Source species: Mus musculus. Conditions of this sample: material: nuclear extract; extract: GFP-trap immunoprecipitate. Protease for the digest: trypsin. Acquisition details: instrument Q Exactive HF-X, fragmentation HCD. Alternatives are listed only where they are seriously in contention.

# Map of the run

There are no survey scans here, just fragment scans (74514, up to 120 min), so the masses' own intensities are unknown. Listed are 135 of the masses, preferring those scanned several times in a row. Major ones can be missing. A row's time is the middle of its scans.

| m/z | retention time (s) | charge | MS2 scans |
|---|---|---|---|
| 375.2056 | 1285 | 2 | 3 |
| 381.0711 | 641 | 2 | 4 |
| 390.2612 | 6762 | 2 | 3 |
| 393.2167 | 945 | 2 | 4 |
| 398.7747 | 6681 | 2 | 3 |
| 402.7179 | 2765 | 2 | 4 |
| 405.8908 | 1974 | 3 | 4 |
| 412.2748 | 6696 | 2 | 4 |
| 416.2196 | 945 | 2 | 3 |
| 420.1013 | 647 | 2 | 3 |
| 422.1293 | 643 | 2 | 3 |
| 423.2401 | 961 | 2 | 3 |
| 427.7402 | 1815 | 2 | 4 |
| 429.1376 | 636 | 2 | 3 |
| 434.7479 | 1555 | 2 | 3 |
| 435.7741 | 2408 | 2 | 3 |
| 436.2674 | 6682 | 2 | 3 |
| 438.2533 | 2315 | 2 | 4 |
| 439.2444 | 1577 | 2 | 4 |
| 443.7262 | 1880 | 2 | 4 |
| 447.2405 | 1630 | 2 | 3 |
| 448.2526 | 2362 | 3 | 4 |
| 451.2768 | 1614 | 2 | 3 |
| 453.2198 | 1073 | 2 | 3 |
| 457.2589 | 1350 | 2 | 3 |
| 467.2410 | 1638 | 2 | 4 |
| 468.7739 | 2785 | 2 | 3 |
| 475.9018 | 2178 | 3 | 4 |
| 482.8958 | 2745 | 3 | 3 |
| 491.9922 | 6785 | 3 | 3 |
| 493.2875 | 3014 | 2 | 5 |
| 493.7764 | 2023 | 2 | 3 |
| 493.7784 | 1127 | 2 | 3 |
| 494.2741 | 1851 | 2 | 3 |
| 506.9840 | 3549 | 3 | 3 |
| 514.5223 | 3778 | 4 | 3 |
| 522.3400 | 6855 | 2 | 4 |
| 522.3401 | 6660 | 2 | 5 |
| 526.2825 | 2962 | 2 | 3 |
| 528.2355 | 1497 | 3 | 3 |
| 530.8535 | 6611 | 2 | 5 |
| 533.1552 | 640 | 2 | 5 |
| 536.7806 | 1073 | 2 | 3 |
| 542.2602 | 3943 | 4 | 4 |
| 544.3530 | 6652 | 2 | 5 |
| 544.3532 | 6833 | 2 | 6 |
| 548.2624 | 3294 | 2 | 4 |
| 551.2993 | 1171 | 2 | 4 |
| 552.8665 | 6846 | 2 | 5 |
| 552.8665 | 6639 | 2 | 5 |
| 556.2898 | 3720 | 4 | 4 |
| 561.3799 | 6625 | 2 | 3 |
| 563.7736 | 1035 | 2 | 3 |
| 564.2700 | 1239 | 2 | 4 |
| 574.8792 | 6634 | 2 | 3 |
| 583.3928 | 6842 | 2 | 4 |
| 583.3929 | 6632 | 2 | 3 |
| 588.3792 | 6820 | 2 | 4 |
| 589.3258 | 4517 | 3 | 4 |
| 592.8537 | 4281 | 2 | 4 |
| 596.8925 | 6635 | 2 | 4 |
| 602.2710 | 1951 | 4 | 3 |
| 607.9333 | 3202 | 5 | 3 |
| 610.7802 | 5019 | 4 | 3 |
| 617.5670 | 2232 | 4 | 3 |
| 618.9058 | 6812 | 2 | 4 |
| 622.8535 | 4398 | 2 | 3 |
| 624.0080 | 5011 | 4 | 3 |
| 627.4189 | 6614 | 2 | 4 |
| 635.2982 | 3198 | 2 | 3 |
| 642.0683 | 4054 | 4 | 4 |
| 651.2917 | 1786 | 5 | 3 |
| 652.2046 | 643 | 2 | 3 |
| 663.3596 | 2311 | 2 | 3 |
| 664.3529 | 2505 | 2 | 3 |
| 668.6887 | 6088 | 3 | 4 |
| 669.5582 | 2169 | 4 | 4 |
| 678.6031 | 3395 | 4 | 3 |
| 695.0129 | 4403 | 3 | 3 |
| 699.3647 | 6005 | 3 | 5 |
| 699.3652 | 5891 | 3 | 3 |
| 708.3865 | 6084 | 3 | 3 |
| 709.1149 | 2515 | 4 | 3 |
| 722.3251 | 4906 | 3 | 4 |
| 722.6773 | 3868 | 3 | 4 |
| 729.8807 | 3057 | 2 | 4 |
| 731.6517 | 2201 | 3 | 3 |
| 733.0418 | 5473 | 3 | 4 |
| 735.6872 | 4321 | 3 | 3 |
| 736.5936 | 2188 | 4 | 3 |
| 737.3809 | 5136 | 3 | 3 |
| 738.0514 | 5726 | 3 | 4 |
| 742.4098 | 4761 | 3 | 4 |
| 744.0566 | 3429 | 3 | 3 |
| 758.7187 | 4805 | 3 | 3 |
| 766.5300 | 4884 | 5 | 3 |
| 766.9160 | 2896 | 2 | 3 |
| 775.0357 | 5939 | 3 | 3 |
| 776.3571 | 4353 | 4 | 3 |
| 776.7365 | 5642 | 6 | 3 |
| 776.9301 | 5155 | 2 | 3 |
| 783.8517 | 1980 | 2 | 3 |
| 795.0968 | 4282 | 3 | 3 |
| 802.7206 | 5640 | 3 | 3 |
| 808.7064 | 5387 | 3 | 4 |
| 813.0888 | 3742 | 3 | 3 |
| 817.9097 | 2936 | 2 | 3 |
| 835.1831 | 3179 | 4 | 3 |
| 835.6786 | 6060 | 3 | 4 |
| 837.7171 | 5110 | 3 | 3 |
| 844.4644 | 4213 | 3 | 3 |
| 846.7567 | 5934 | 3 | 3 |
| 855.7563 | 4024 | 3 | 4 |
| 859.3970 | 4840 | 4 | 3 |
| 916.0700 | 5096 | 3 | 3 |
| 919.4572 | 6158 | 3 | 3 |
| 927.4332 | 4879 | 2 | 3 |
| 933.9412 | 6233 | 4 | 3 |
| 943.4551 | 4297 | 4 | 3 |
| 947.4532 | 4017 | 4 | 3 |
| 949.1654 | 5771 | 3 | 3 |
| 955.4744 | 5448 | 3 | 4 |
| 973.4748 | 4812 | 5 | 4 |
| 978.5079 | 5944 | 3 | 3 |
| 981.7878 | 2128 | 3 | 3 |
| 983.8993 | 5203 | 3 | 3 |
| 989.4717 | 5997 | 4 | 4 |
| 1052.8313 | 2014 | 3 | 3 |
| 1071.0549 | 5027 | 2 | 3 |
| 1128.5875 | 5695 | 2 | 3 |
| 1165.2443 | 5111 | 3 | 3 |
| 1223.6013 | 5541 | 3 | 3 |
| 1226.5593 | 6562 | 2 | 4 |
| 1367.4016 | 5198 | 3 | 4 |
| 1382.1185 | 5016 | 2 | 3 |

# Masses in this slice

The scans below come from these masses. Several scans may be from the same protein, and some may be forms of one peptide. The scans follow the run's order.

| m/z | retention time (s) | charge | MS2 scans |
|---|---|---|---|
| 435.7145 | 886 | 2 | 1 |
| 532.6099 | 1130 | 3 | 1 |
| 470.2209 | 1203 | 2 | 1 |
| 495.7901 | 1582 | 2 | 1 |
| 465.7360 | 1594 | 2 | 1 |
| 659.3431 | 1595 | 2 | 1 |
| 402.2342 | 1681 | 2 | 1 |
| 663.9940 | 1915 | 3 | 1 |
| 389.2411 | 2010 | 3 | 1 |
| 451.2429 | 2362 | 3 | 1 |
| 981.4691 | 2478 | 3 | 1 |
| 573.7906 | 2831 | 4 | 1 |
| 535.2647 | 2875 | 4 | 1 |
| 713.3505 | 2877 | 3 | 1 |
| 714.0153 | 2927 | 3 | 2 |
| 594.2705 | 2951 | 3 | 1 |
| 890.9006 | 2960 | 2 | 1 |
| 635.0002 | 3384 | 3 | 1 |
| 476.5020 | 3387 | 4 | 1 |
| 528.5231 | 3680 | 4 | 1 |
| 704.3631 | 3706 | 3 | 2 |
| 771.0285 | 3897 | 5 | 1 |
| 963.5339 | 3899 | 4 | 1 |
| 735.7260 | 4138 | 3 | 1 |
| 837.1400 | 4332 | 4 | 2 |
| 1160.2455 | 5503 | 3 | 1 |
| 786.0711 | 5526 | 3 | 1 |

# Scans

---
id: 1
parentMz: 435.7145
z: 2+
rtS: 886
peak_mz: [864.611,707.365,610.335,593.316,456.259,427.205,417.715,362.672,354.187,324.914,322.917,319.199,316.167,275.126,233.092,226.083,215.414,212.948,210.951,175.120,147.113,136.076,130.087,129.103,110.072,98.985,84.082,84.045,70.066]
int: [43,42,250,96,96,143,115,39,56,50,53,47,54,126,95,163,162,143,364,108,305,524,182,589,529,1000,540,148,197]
Possible sequences: {"YNHHTAK": "high, 99%"}
Source protein: Double-stranded RNA-specific adenosine deaminase (Adar, Q99MU3)
Peak assignments: 84.082 = imm(K-NH3), 110.072 = imm(H), 129.103 = y1-H2O, 130.087 = y1-NH3, 136.076 = imm(Y), 147.113 = y1, 319.199 = y3, 354.187 = y6 2+, 427.205 = precursor-NH3 2+, 456.259 = y4, 593.316 = y5, 707.365 = y6

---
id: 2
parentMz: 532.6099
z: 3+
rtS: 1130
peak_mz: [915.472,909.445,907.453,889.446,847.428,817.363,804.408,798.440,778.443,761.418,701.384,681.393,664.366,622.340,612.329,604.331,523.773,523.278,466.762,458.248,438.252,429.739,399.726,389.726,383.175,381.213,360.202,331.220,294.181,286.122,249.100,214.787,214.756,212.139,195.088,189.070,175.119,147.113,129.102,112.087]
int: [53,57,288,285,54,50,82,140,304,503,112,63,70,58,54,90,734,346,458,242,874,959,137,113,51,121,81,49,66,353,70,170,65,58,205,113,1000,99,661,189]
Possible sequences: {"GHSTSEKAPLVNNNK": "fairly high, 90%"}
Source protein: Origin recognition complex subunit 2 (Orc2, Q60862)
Peak assignments: 129.102 = y1-H2O, 147.113 = y1, 195.088 = b2, 383.175 = b4, 399.726 = y7 2+, 701.384 = y6, 798.440 = y7

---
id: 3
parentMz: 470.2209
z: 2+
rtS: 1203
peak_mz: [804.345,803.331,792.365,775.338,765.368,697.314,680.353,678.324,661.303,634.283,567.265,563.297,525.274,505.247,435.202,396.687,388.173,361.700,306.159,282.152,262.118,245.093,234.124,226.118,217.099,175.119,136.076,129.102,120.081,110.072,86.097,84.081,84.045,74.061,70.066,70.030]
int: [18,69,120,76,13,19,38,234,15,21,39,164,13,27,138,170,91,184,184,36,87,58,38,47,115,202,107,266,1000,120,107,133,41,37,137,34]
Possible sequences: {"FNDKEMR": "high, 99%"}
Source protein: 1-acyl-sn-glycerol-3-phosphate acyltransferase epsilon (Agpat5, Q9D1E8)
Peak assignments: 84.045 = imm(E-H2O), 84.081 = imm(K-NH3), 120.081 = imm(F), 175.119 = y1, 234.124 = a2, 245.093 = b2-NH3, 262.118 = b2, 282.152 = y4 2+, 306.159 = y2, 388.173 = y6-NH3 2+, 396.687 = y6 2+, 435.202 = y3, 563.297 = y4, 634.283 = b5, 661.303 = y5-NH3, 678.324 = y5, 775.338 = y6-NH3, 792.365 = y6

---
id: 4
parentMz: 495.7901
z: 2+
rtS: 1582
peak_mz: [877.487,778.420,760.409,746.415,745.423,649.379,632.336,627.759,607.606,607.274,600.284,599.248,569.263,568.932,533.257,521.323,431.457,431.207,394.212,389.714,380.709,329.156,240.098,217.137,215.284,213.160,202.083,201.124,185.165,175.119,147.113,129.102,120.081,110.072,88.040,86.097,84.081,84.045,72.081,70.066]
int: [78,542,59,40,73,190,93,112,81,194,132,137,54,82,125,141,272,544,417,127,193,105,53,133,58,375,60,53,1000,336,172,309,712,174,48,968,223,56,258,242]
Possible sequences: {"LVEQAFRK": "high, 99%"}
Source protein: Forkhead box protein K1 (Foxk1, P42128) (or a close relative)
Peak assignments: 72.081 = imm(V), 84.045 = imm(E-H2O), 84.081 = imm(K-NH3), 86.097 = imm(L/I), 120.081 = imm(F), 129.102 = y1-H2O, 147.113 = y1, 185.165 = a2, 213.160 = b2, 380.709 = y6-H2O 2+, 389.714 = y6 2+, 521.323 = y4, 649.379 = y5, 760.409 = y6-H2O, 778.420 = y6, 877.487 = y7

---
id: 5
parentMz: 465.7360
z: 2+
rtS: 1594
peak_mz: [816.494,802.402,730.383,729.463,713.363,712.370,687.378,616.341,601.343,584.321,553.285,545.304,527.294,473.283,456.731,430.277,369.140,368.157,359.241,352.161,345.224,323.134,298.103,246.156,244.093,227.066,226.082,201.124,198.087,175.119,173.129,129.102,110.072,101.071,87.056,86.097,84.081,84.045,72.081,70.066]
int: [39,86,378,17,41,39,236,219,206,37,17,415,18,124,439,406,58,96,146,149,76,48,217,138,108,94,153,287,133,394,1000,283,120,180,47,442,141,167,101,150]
Possible sequences: {"QDAADAALR": "high, 99%"}
Source protein: Double-stranded RNA-specific adenosine deaminase (Adar, Q99MU3)
Peak assignments: 84.045 = imm(Q-NH3), 86.097 = imm(L/I), 101.071 = a1, 175.119 = y1, 226.082 = b2-H2O, 227.066 = b2-NH3, 244.093 = b2, 298.103 = b3-NH3, 359.241 = y3, 368.157 = b4-H2O, 369.140 = b4-NH3, 430.277 = y4, 456.731 = precursor-H2O 2+, 527.294 = y5-H2O, 545.304 = y5, 616.341 = y6, 687.378 = y7, 802.402 = y8

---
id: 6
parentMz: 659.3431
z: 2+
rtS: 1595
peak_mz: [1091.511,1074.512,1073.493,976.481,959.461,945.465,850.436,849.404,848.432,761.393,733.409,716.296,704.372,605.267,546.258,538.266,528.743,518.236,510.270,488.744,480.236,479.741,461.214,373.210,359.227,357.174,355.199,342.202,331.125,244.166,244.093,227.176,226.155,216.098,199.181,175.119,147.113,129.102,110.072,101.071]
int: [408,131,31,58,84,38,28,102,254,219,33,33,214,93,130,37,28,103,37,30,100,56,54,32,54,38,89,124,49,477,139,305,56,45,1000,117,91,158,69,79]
Possible sequences: {"LIDQSGPPHEPK": "high, 99%"}
Source protein: Double-stranded RNA-specific adenosine deaminase (Adar, Q99MU3)
Peak assignments: 101.071 = imm(Q), 110.072 = imm(H), 129.102 = y1-H2O, 147.113 = y1, 199.181 = a2, 216.098 = int QS, 226.155 = y2-H2O, 227.176 = b2, 244.093 = int DQ, 244.166 = y2, 331.125 = int DQS, 342.202 = b3, 355.199 = y3-H2O, 357.174 = int IDQ, 373.210 = y3, 461.214 = int PPHE, 479.741 = y9-H2O 2+, 480.236 = y9-NH3 2+, 488.744 = y9 2+, 510.270 = y4, 546.258 = y10 2+, 704.372 = y6, 761.393 = y7, 848.432 = y8, 945.465 = b9, 959.461 = y9-NH3, 976.481 = y9, 1073.493 = y10-H2O, 1074.512 = b10, 1091.511 = y10

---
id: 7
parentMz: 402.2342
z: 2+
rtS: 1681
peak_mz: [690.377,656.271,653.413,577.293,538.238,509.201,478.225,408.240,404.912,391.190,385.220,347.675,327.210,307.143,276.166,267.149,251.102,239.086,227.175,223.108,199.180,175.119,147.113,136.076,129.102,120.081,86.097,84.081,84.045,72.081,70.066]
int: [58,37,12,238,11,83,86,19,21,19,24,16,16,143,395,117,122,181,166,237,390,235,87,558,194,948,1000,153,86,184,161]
Possible sequences: {"ILVSDTR": "high, 98%"}
Source protein: E3 ubiquitin-protein ligase TRIM71 (Trim71, Q1PSW8) (or a close relative)
Peak assignments: 72.081 = imm(V), 86.097 = imm(L/I), 175.119 = y1, 199.180 = a2, 227.175 = b2, 276.166 = y2, 391.190 = y3, 478.225 = y4, 577.293 = y5, 690.377 = y6

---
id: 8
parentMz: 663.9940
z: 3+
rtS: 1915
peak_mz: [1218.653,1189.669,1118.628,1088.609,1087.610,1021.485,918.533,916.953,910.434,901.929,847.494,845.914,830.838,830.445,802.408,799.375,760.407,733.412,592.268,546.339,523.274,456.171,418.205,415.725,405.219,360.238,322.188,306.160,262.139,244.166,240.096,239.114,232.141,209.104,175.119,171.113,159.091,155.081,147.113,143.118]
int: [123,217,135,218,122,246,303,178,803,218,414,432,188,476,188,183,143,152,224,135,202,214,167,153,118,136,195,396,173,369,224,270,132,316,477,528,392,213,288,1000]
Possible sequences: {"AVESTESRHYPVFENPK": "fairly high, 90%"}
Source protein: Double-stranded RNA-specific adenosine deaminase (Adar, Q99MU3)
Peak assignments: 143.118 = a2, 147.113 = y1, 171.113 = b2, 244.166 = y2, 415.725 = y7 2+, 830.445 = y7, 845.914 = y14 2+, 901.929 = y15-NH3 2+, 910.434 = y15 2+

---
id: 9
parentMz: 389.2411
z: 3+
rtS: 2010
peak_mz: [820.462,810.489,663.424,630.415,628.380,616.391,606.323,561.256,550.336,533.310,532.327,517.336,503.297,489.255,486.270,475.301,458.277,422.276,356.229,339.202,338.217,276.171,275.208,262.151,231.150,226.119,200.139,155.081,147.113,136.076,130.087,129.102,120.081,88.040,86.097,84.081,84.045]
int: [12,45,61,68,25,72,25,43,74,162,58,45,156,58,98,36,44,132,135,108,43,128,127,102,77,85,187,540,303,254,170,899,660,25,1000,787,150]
Possible sequences: {"KNIFLQFKK": "high, 99%"}
Source protein: Double-stranded RNA-specific adenosine deaminase (Adar, Q99MU3)
Peak assignments: 84.045 = imm(Q-NH3), 84.081 = imm(K-NH3), 86.097 = imm(L/I), 120.081 = imm(F), 129.102 = y1-H2O, 130.087 = y1-NH3, 147.113 = y1, 226.119 = b2-NH3, 275.208 = y2, 276.171 = int FK, 338.217 = b3-H2O, 339.202 = b3-NH3, 356.229 = b3, 422.276 = y3, 475.301 = a4, 486.270 = b4-NH3, 503.297 = b4, 532.327 = y4-H2O, 533.310 = y4-NH3, 550.336 = y4, 663.424 = y5, 810.489 = y6

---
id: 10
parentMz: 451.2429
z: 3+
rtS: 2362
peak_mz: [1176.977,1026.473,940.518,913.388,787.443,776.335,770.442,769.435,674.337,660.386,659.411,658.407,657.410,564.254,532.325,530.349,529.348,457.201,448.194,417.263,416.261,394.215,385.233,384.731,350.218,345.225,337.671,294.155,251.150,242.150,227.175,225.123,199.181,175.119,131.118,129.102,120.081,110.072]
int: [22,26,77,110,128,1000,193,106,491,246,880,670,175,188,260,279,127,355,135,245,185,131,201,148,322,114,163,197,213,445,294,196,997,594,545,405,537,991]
Possible sequences: {"LLVIHPDCQSAR": "high, 99%"}
Source protein: E3 ubiquitin-protein ligase TRIM71 (Trim71, Q1PSW8)
Peak assignments: 110.072 = imm(H), 175.119 = y1, 199.181 = a2, 227.175 = b2, 350.218 = int VIH, 448.194 = y8-H2O 2+, 457.201 = y8 2+, 564.254 = y5, 776.335 = y7, 913.388 = y8, 1026.473 = y9

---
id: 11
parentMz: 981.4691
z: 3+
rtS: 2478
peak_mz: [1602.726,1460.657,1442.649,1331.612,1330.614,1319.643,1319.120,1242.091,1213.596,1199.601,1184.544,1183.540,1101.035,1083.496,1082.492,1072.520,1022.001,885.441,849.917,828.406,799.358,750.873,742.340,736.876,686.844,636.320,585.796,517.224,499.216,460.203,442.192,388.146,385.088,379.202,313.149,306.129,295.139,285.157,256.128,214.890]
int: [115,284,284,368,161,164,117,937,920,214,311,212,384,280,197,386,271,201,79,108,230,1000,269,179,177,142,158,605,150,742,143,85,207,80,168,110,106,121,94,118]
Possible sequences: {"R[Methyl]SRVEEP[Oxidation]GGTATTQPTAMAATGPQGPGTGE": "low, 40%"}
Source protein: Forkhead box protein K1 (Foxk1, P42128), if the peptide is right
Peak assignments: 256.128 = int TGP, 306.129 = y3, 313.149 = int GPGT, 442.192 = y5-H2O, 460.203 = y5, 499.216 = y6-H2O, 517.224 = y6, 585.796 = b11 2+, 636.320 = b12 2+, 686.844 = b13 2+, 742.340 = y8, 750.873 = b14 2+, 799.358 = y9, 849.917 = b16 2+, 885.441 = b17 2+, 1022.001 = b20 2+, 1072.520 = b21 2+, 1101.035 = b22 2+, 1213.596 = b24 2+, 1242.091 = b25 2+, 1442.649 = y16

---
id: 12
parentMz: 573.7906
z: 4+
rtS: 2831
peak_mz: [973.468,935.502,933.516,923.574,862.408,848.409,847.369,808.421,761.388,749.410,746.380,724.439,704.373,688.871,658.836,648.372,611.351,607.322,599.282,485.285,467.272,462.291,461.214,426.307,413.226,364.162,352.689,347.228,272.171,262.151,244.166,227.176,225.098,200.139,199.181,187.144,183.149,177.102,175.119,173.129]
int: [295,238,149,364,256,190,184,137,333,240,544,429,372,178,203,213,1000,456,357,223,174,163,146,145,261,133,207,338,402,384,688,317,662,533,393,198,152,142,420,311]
Relative to scan 6, the neutral mass is about 974.46 Da heavier. Recurring here: scan 6's y2, y6 and y7.
Possible sequences: {"SHGFAAEFKLIDQSGPPHEPK": "fairly high, 90%"}
Source protein: Double-stranded RNA-specific adenosine deaminase (Adar, Q99MU3)
Peak assignments: 225.098 = b2, 244.166 = y2, 352.689 = y6 2+, 364.162 = int PHE, 461.214 = int PPHE, 607.322 = y5, 658.836 = b12 2+, 704.373 = y6, 761.388 = y7, 847.369 = b8

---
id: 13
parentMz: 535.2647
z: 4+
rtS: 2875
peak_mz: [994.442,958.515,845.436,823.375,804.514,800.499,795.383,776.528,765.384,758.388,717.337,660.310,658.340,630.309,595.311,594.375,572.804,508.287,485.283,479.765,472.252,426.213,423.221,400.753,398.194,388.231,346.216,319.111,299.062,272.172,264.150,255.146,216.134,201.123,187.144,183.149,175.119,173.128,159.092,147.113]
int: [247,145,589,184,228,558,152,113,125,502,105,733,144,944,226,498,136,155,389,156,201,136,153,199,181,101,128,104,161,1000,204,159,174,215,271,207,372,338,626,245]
Possible sequences: {"SLRDMGYGNWISKPQEEK": "high, 99%"}
Source protein: Double-stranded RNA-specific adenosine deaminase (Adar, Q99MU3)
Peak assignments: 147.113 = y1, 159.092 = imm(W), 173.128 = a2, 201.123 = b2, 216.134 = int SK, 423.221 = y7 2+, 472.252 = b4, 479.765 = y8 2+, 572.804 = y9 2+, 630.309 = y5, 658.340 = y11 2+, 660.310 = b6, 795.383 = a7, 823.375 = b7, 845.436 = y7, 958.515 = y8, 994.442 = b9

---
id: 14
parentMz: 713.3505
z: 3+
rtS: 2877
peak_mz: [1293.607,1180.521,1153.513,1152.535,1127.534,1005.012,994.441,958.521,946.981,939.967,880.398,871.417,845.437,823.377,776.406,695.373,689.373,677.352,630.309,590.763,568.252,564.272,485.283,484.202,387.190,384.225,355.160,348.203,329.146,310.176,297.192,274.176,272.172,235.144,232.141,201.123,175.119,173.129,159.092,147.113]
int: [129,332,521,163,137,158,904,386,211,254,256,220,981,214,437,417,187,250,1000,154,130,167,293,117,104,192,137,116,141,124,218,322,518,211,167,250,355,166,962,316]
The same neutral mass as scan 13, in a different charge state and at about the same time. The peaks in common include scan 13's b2, b7, b9, y1, y5, y7 and y8.
Possible sequences: {"SLRDMGYGNWISKPQEEK": "fairly high, 90%"}
Source protein: Double-stranded RNA-specific adenosine deaminase (Adar, Q99MU3)
Peak assignments: 147.113 = y1, 159.092 = imm(W), 173.129 = a2, 201.123 = b2, 355.160 = int PQE, 387.190 = y3-H2O, 484.202 = int PQEE, 590.763 = b10 2+, 630.309 = y5, 823.377 = b7, 845.437 = y7, 880.398 = b8, 958.521 = y8, 994.441 = b9, 1180.521 = b10, 1293.607 = b11

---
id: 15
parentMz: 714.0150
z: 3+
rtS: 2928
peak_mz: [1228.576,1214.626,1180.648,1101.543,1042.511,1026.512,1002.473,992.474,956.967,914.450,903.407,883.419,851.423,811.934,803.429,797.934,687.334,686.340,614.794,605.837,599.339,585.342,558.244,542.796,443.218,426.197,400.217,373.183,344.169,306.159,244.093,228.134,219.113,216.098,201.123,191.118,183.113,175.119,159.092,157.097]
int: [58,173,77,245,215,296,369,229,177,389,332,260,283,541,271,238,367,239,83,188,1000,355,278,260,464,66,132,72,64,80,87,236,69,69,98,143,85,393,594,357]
Possible sequences: {"GVAFNNEGHLVVTDFNNHR": "high, 99%"}
Source protein: E3 ubiquitin-protein ligase TRIM71 (Trim71, Q1PSW8)
Peak assignments: 157.097 = b2, 175.119 = y1, 228.134 = b3, 344.169 = y5 2+, 687.334 = y5, 883.419 = y15 2+, 903.407 = y7, 992.474 = y17 2+, 1002.473 = y8, 1101.543 = y9, 1214.626 = y10

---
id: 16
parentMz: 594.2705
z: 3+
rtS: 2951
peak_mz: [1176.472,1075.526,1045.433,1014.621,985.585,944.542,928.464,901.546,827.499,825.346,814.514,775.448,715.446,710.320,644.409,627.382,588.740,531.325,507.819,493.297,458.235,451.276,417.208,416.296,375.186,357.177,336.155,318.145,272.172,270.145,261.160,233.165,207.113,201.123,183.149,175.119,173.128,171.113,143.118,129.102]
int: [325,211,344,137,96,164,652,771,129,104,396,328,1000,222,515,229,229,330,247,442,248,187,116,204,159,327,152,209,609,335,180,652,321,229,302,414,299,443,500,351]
Possible sequences: {"VASFTVMGYDHDGEPR": "high, 99%"}
Source protein: E3 ubiquitin-protein ligase TRIM71 (Trim71, Q1PSW8)
Peak assignments: 143.118 = a2, 171.113 = b2, 175.119 = y1, 272.172 = y2, 318.145 = int SFT-H2O, 336.155 = int SFT, 458.235 = y4, 588.740 = y10 2+, 710.320 = y6, 825.346 = y7, 1045.433 = y9, 1176.472 = y10
Likely interfering peptide: SSLSVALDKLR, charge 2, m/z 594.85; its peaks: 375.186 = b4, 416.296 = y3, 531.325 = y4, 644.409 = y5, 715.446 = y6, 814.514 = y7, 901.546 = y8

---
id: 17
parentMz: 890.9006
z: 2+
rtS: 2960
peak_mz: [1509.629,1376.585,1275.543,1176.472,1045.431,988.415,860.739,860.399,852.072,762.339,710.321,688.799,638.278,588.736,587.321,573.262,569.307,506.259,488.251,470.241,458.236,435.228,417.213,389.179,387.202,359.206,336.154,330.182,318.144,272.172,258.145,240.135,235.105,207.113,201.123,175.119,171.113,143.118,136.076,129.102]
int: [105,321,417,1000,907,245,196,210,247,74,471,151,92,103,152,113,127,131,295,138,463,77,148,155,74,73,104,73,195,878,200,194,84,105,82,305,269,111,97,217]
Same neutral mass as scan 16, at another charge and at about the same time. The peaks in common include that scan's b2, y1, y2, y4, y6, y9, y10 and y10 2+.
Possible sequences: {"VASFTVMGYDHDGEPR": "high, 99%"}
Source protein: E3 ubiquitin-protein ligase TRIM71 (Trim71, Q1PSW8)
Peak assignments: 136.076 = imm(Y), 143.118 = a2, 171.113 = b2, 175.119 = y1, 201.123 = int TV, 207.113 = int SF-CO, 235.105 = int SF, 240.135 = b3-H2O, 258.145 = b3, 272.172 = y2, 318.144 = int SFT-H2O, 336.154 = int SFT, 387.202 = b4-H2O, 458.236 = y4, 488.251 = b5-H2O, 506.259 = b5, 573.262 = y5, 587.321 = b6-H2O, 588.736 = y10 2+, 638.278 = y11 2+, 688.799 = y12 2+, 710.321 = y6, 762.339 = y13 2+, 988.415 = y8, 1045.431 = y9, 1176.472 = y10, 1275.543 = y11, 1376.585 = y12, 1509.629 = b14

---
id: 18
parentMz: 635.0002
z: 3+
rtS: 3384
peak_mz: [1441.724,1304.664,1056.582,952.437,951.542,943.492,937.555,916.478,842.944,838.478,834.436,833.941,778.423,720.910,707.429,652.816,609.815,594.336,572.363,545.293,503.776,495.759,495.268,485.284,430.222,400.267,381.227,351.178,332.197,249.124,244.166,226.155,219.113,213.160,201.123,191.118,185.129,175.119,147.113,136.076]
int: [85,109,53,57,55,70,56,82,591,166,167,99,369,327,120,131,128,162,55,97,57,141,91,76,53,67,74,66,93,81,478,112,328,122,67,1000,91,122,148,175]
Possible sequences: {"AFEDGLRYPFIVNHPK": "high, 99%"}
Source protein: Double-stranded RNA-specific adenosine deaminase (Adar, Q99MU3)
Peak assignments: 136.076 = imm(Y), 147.113 = y1, 191.118 = y3 2+, 213.160 = int IV, 219.113 = b2, 226.155 = y2-H2O, 244.166 = y2, 351.178 = int VNH, 381.227 = y3, 495.268 = y4, 594.336 = y5, 720.910 = y12 2+, 778.423 = y13 2+, 833.941 = y14-H2O 2+, 834.436 = y14-NH3 2+, 842.944 = y14 2+, 916.478 = y15 2+, 951.542 = y8

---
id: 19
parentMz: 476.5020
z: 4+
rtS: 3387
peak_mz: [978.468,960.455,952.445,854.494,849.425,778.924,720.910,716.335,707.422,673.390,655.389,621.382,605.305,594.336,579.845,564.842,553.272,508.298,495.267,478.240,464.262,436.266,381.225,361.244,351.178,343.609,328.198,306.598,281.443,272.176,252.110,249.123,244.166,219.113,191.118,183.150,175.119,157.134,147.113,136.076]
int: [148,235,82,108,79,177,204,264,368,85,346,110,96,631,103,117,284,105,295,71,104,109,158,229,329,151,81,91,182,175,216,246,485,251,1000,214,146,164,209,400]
Same neutral mass as scan 18, in a different charge state and at about the same time. Recurring here: scan 18's b2, y1, y2, y3, y3 2+, y4, y5 and y12 2+.
Possible sequences: {"AFEDGLRYPFIVNHPK": "high, 99%"}
Source protein: Double-stranded RNA-specific adenosine deaminase (Adar, Q99MU3)
Peak assignments: 136.076 = imm(Y), 147.113 = y1, 191.118 = y3 2+, 219.113 = b2, 244.166 = y2, 252.110 = int NH, 351.178 = int VNH, 381.225 = y3, 464.262 = int IVNH, 478.240 = y4-NH3, 495.267 = y4, 594.336 = y5, 707.422 = y6, 720.910 = y12 2+, 854.494 = y7, 952.445 = b8

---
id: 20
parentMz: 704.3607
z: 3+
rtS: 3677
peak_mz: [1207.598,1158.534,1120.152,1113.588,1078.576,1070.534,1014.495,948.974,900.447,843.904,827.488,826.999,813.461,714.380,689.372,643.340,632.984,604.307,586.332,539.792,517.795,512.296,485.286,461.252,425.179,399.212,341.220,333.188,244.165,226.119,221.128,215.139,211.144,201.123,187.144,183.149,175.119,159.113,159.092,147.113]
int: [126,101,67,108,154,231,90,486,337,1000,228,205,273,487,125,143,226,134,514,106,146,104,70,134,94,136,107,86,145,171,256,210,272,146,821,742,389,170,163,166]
Possible sequences: {"TLPLSGSTFHDQIAMLSHR": "high, 99%"}
Source protein: Double-stranded RNA-specific adenosine deaminase (Adar, Q99MU3)
Peak assignments: 175.119 = y1, 183.149 = int LP-CO, 187.144 = a2, 201.123 = int LS, 211.144 = int LP, 215.139 = b2, 399.212 = y3, 512.296 = y4, 604.307 = y10 2+, 632.984 = y17 3+, 643.340 = y5, 714.380 = y6, 843.904 = y15 2+, 900.447 = b17 2+, 948.974 = y17 2+, 1070.534 = y9, 1207.598 = y10

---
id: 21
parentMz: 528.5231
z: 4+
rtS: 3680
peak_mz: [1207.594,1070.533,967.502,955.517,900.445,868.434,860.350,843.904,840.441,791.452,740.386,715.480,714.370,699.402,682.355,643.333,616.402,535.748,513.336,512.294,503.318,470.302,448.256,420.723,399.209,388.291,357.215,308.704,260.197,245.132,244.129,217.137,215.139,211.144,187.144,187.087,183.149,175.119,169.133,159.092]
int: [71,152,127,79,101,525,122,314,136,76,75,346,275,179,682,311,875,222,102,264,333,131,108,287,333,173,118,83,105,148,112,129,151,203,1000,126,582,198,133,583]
Same neutral mass as scan 20, at another charge and at about the same time. Shared peaks include scan 20's y1, y3, y4, y5, y6, y9, y10 and y15 2+.
Possible sequences: {"TLPLSGSTFHDQIAMLSHR": "high, 99%"}
Source protein: Double-stranded RNA-specific adenosine deaminase (Adar, Q99MU3)
Peak assignments: 175.119 = y1, 187.144 = a2, 215.139 = b2, 399.209 = y3, 512.294 = y4, 643.333 = y5, 714.370 = y6, 843.904 = y15 2+, 900.445 = b17 2+, 955.517 = y8, 1070.533 = y9, 1207.594 = y10

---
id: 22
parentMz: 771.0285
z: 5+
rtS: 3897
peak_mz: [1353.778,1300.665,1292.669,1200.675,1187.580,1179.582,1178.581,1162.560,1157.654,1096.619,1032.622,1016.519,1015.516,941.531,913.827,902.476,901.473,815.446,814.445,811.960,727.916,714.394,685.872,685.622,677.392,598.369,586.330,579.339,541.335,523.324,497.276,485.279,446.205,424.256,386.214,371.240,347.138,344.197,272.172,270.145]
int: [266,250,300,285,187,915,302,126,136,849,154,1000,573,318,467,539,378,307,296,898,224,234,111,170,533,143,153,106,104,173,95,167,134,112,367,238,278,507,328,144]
Possible sequences: {"VIQTVASQMAPGVPGHTVTILQPATPVTIGQHHLPVR": "low, 60%"}
Source protein: Forkhead box protein K1 (Foxk1, P42128), if the peptide is right
Peak assignments: 270.145 = int PAT, 347.138 = int SQM, 371.240 = y3, 424.256 = b4-H2O, 523.324 = b5-H2O, 541.335 = b5, 677.392 = y12 2+, 727.916 = y13 2+, 811.960 = y15 2+, 941.531 = y27 3+, 1157.654 = y10, 1353.778 = y12
Likely interfering peptide: FTLYNSTDLVNPR, charge 2, m/z 770.39; its peaks: 272.172 = y2, 386.214 = y3, 598.369 = y5, 814.445 = y7, 901.473 = y8, 1015.516 = y9, 1178.581 = y10

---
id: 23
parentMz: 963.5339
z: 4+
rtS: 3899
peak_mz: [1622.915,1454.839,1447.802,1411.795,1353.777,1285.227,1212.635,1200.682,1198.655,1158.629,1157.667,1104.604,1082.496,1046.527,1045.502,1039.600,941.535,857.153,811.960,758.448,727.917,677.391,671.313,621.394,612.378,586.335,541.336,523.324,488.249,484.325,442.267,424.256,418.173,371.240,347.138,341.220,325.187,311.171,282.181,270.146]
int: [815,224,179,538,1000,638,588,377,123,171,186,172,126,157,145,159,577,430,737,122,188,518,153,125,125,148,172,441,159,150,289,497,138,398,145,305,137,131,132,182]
Possible sequences: {"VIQTVASQMAPGVPGHTVTILQPATPVTIGQHHLPVR": "fairly high, 90%"}
Source protein: Forkhead box protein K1 (Foxk1, P42128)
Peak assignments: 270.146 = int PAT, 311.171 = int GVPG, 325.187 = int APGV, 341.220 = b3, 347.138 = int SQM, 371.240 = y3, 418.173 = int ASQM, 424.256 = b4-H2O, 442.267 = b4, 484.325 = y4, 523.324 = b5-H2O, 541.336 = b5, 612.378 = b6, 677.391 = y12 2+, 727.917 = y13 2+, 758.448 = y6, 811.960 = y15 2+, 857.153 = y24 3+, 941.535 = y27 3+, 1039.600 = y19 2+, 1157.667 = y10, 1285.227 = y24 2+, 1353.777 = y12, 1411.795 = y27 2+, 1454.839 = y13, 1622.915 = y15

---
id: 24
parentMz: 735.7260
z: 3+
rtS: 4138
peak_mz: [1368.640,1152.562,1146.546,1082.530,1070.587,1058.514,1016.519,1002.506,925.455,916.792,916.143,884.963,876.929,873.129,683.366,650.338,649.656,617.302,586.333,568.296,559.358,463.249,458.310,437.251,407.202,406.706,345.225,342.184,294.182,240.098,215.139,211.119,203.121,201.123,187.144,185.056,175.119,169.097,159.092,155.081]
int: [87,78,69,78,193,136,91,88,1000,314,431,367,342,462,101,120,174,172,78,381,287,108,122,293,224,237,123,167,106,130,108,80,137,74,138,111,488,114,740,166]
Possible sequences: {"ARDVTSVLIDLERQGDVYR": "low, 60%"}
Source protein: Double-stranded RNA-specific adenosine deaminase (Adar, Q99MU3), if the peptide is right
Peak assignments: 175.119 = y1, 211.119 = b2-NH3, 437.251 = y3, 568.296 = y9 2+, 617.302 = y10-NH3 2+, 884.963 = b16 2+, 1070.587 = b10

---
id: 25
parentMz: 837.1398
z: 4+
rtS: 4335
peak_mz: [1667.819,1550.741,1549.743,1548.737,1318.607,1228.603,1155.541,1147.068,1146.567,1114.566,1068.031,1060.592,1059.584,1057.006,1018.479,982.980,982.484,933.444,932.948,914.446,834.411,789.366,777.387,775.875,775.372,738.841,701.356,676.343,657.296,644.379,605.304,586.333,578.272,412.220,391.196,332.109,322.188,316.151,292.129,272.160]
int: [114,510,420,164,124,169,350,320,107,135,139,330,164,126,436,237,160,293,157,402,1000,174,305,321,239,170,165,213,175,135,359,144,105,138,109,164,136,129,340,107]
Possible sequences: {"AGYVASENGQWATDDIPDNLNSIHTAPGEFR": "fairly high, 90%"}
Source protein: Double-stranded RNA-specific adenosine deaminase (Adar, Q99MU3)
Peak assignments: 292.129 = b3, 322.188 = y2, 332.109 = int TDD, 391.196 = b4, 605.304 = y5, 676.343 = y6, 777.387 = y7, 834.411 = y15 2+, 914.446 = y8, 1114.566 = y10, 1228.603 = y11, 1667.819 = y15

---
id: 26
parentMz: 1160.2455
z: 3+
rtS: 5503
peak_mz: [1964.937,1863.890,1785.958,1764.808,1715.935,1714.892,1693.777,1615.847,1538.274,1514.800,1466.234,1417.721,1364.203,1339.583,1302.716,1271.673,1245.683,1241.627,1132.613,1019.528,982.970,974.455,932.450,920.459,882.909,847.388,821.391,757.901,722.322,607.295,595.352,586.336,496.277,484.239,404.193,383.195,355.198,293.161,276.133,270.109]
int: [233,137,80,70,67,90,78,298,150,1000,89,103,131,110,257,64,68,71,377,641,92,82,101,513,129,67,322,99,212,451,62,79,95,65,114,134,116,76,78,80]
Possible sequences: {"FGAQGSGFGQMDRPSGIAVTPDGLIVVVDFGNNR": "high, 99%"}
Source protein: E3 ubiquitin-protein ligase TRIM71 (Trim71, Q1PSW8)
Peak assignments: 270.109 = int PDG, 276.133 = b3, 355.198 = int PSGI, 383.195 = int PDGL, 404.193 = b4, 496.277 = int PDGLI, 607.295 = y5, 722.322 = y6, 757.901 = y14 2+, 821.391 = y7, 847.388 = b17 2+, 882.909 = b18 2+, 920.459 = y8, 932.450 = b19 2+, 974.455 = b20-NH3 2+, 982.970 = b20 2+, 1019.528 = y9, 1132.613 = y10, 1245.683 = y11, 1271.673 = y24 2+, 1302.716 = y12, 1339.583 = b13, 1364.203 = y26 2+, 1466.234 = y28 2+, 1514.800 = y14, 1538.274 = y30 2+, 1615.847 = y15, 1693.777 = b17, 1764.808 = b18, 1785.958 = y17, 1863.890 = b19, 1964.937 = b20

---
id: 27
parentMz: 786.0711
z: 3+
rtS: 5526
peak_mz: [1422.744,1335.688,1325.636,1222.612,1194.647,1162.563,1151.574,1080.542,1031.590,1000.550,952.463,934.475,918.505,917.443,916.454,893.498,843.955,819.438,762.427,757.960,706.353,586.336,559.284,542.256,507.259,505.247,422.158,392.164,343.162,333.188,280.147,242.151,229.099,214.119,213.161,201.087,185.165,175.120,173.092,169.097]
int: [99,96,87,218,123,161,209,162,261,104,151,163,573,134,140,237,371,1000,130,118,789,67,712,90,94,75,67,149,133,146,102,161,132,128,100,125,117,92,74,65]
Possible sequences: {"LQSYVNAGTPMYLVIFPEGTR": "high, 99%"}
Source protein: 1-acyl-sn-glycerol-3-phosphate acyltransferase epsilon (Agpat5, Q9D1E8)
Peak assignments: 175.120 = y1, 185.165 = int LV-CO, 213.161 = int LV, 229.099 = int PM, 242.151 = b2, 280.147 = y5 2+, 333.188 = y3, 392.164 = int PMY, 505.247 = int PMYL, 542.256 = y5-NH3, 559.284 = y5, 706.353 = y6, 819.438 = y7, 916.454 = b9-H2O, 917.443 = b9-NH3, 918.505 = y8, 1031.590 = y9, 1162.563 = b11, 1194.647 = y10, 1422.744 = y12
Likely interfering peptide: AAAEIYEEFLAAFEGSDGNKVK, charge 3, m/z 787.05; its peaks: 214.119 = b3, 343.162 = b4, 1151.574 = y11, 1222.612 = y12, 1335.688 = y13

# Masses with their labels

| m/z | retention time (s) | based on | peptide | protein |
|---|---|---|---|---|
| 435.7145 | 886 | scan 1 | YNHHTAK | Adar |
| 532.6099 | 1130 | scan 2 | GHSTSEKAPLVNNNK | Orc2 |
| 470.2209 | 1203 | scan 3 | FNDKEMR | Agpat5 |
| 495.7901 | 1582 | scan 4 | LVEQAFRK | Foxk1 (or a close relative) |
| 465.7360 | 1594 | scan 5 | QDAADAALR | Adar |
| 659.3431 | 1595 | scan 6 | LIDQSGPPHEPK | Adar |
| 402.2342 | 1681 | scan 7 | ILVSDTR | Trim71 (or a close relative) |
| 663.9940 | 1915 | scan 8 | AVESTESRHYPVFENPK | Adar |
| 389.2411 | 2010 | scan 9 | KNIFLQFKK | Adar |
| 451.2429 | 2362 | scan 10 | LLVIHPDCQSAR | Trim71 |
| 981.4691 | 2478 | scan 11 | R[Methyl]SRVEEP[Oxidation]GGTATTQPTAMAATGPQGPGTGE (only a guess) | Foxk1, if the peptide is right |
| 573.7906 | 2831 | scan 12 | SHGFAAEFKLIDQSGPPHEPK | Adar |
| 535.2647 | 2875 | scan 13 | SLRDMGYGNWISKPQEEK | Adar |
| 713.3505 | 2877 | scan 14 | SLRDMGYGNWISKPQEEK | Adar |
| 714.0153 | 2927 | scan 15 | GVAFNNEGHLVVTDFNNHR | Trim71 |
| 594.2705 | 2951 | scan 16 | VASFTVMGYDHDGEPR | Trim71 |
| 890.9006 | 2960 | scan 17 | VASFTVMGYDHDGEPR | Trim71 |
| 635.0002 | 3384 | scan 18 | AFEDGLRYPFIVNHPK | Adar |
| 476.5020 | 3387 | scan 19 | AFEDGLRYPFIVNHPK | Adar |
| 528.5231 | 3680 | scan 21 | TLPLSGSTFHDQIAMLSHR | Adar |
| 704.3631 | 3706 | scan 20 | TLPLSGSTFHDQIAMLSHR | Adar |
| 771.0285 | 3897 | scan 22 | VIQTVASQMAPGVPGHTVTILQPATPVTIGQHHLPVR (uncertain) | Foxk1, if the peptide is right |
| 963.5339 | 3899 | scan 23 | VIQTVASQMAPGVPGHTVTILQPATPVTIGQHHLPVR | Foxk1 |
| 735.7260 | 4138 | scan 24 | ARDVTSVLIDLERQGDVYR (uncertain) | Adar, if the peptide is right |
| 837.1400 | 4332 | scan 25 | AGYVASENGQWATDDIPDNLNSIHTAPGEFR | Adar |
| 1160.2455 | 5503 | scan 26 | FGAQGSGFGQMDRPSGIAVTPDGLIVVVDFGNNR | Trim71 |
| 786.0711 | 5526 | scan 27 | LQSYVNAGTPMYLVIFPEGTR | Agpat5 |

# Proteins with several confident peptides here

- Scans 1, 5, 6, 8, 9, 12, 13, 14, 18, 19, 20, 21 and 25: 10 peptides of Double-stranded RNA-specific adenosine deaminase (Adar, Q99MU3). These scans cover residues 397-427, 686-706, 731-739, 781-799, 879-885, 929-945, 1039-1054, 1108-1116 and 1151-1168 of its 1178 residues. Scan 24 may belong here too.
- Scans 3 and 27: 2 peptides of 1-acyl-sn-glycerol-3-phosphate acyltransferase epsilon (Agpat5, Q9D1E8). These scans cover residues 147-153 and 156-176 of its 365 residues.
- Scans 4 and 23: 2 peptides of Forkhead box protein K1 (Foxk1, P42128). These scans cover residues 375-382 and 570-606 of its 719 residues. 1 of the peptides could also come from a close relative. Scans 11 and 22 may belong here too.
- Scans 7, 10, 15, 16, 17 and 26: 5 peptides of E3 ubiquitin-protein ligase TRIM71 (Trim71, Q1PSW8). These scans cover residues 489-504, 701-707, 739-769 and 818-851 of its 855 residues. 1 of the peptides could also come from a close relative.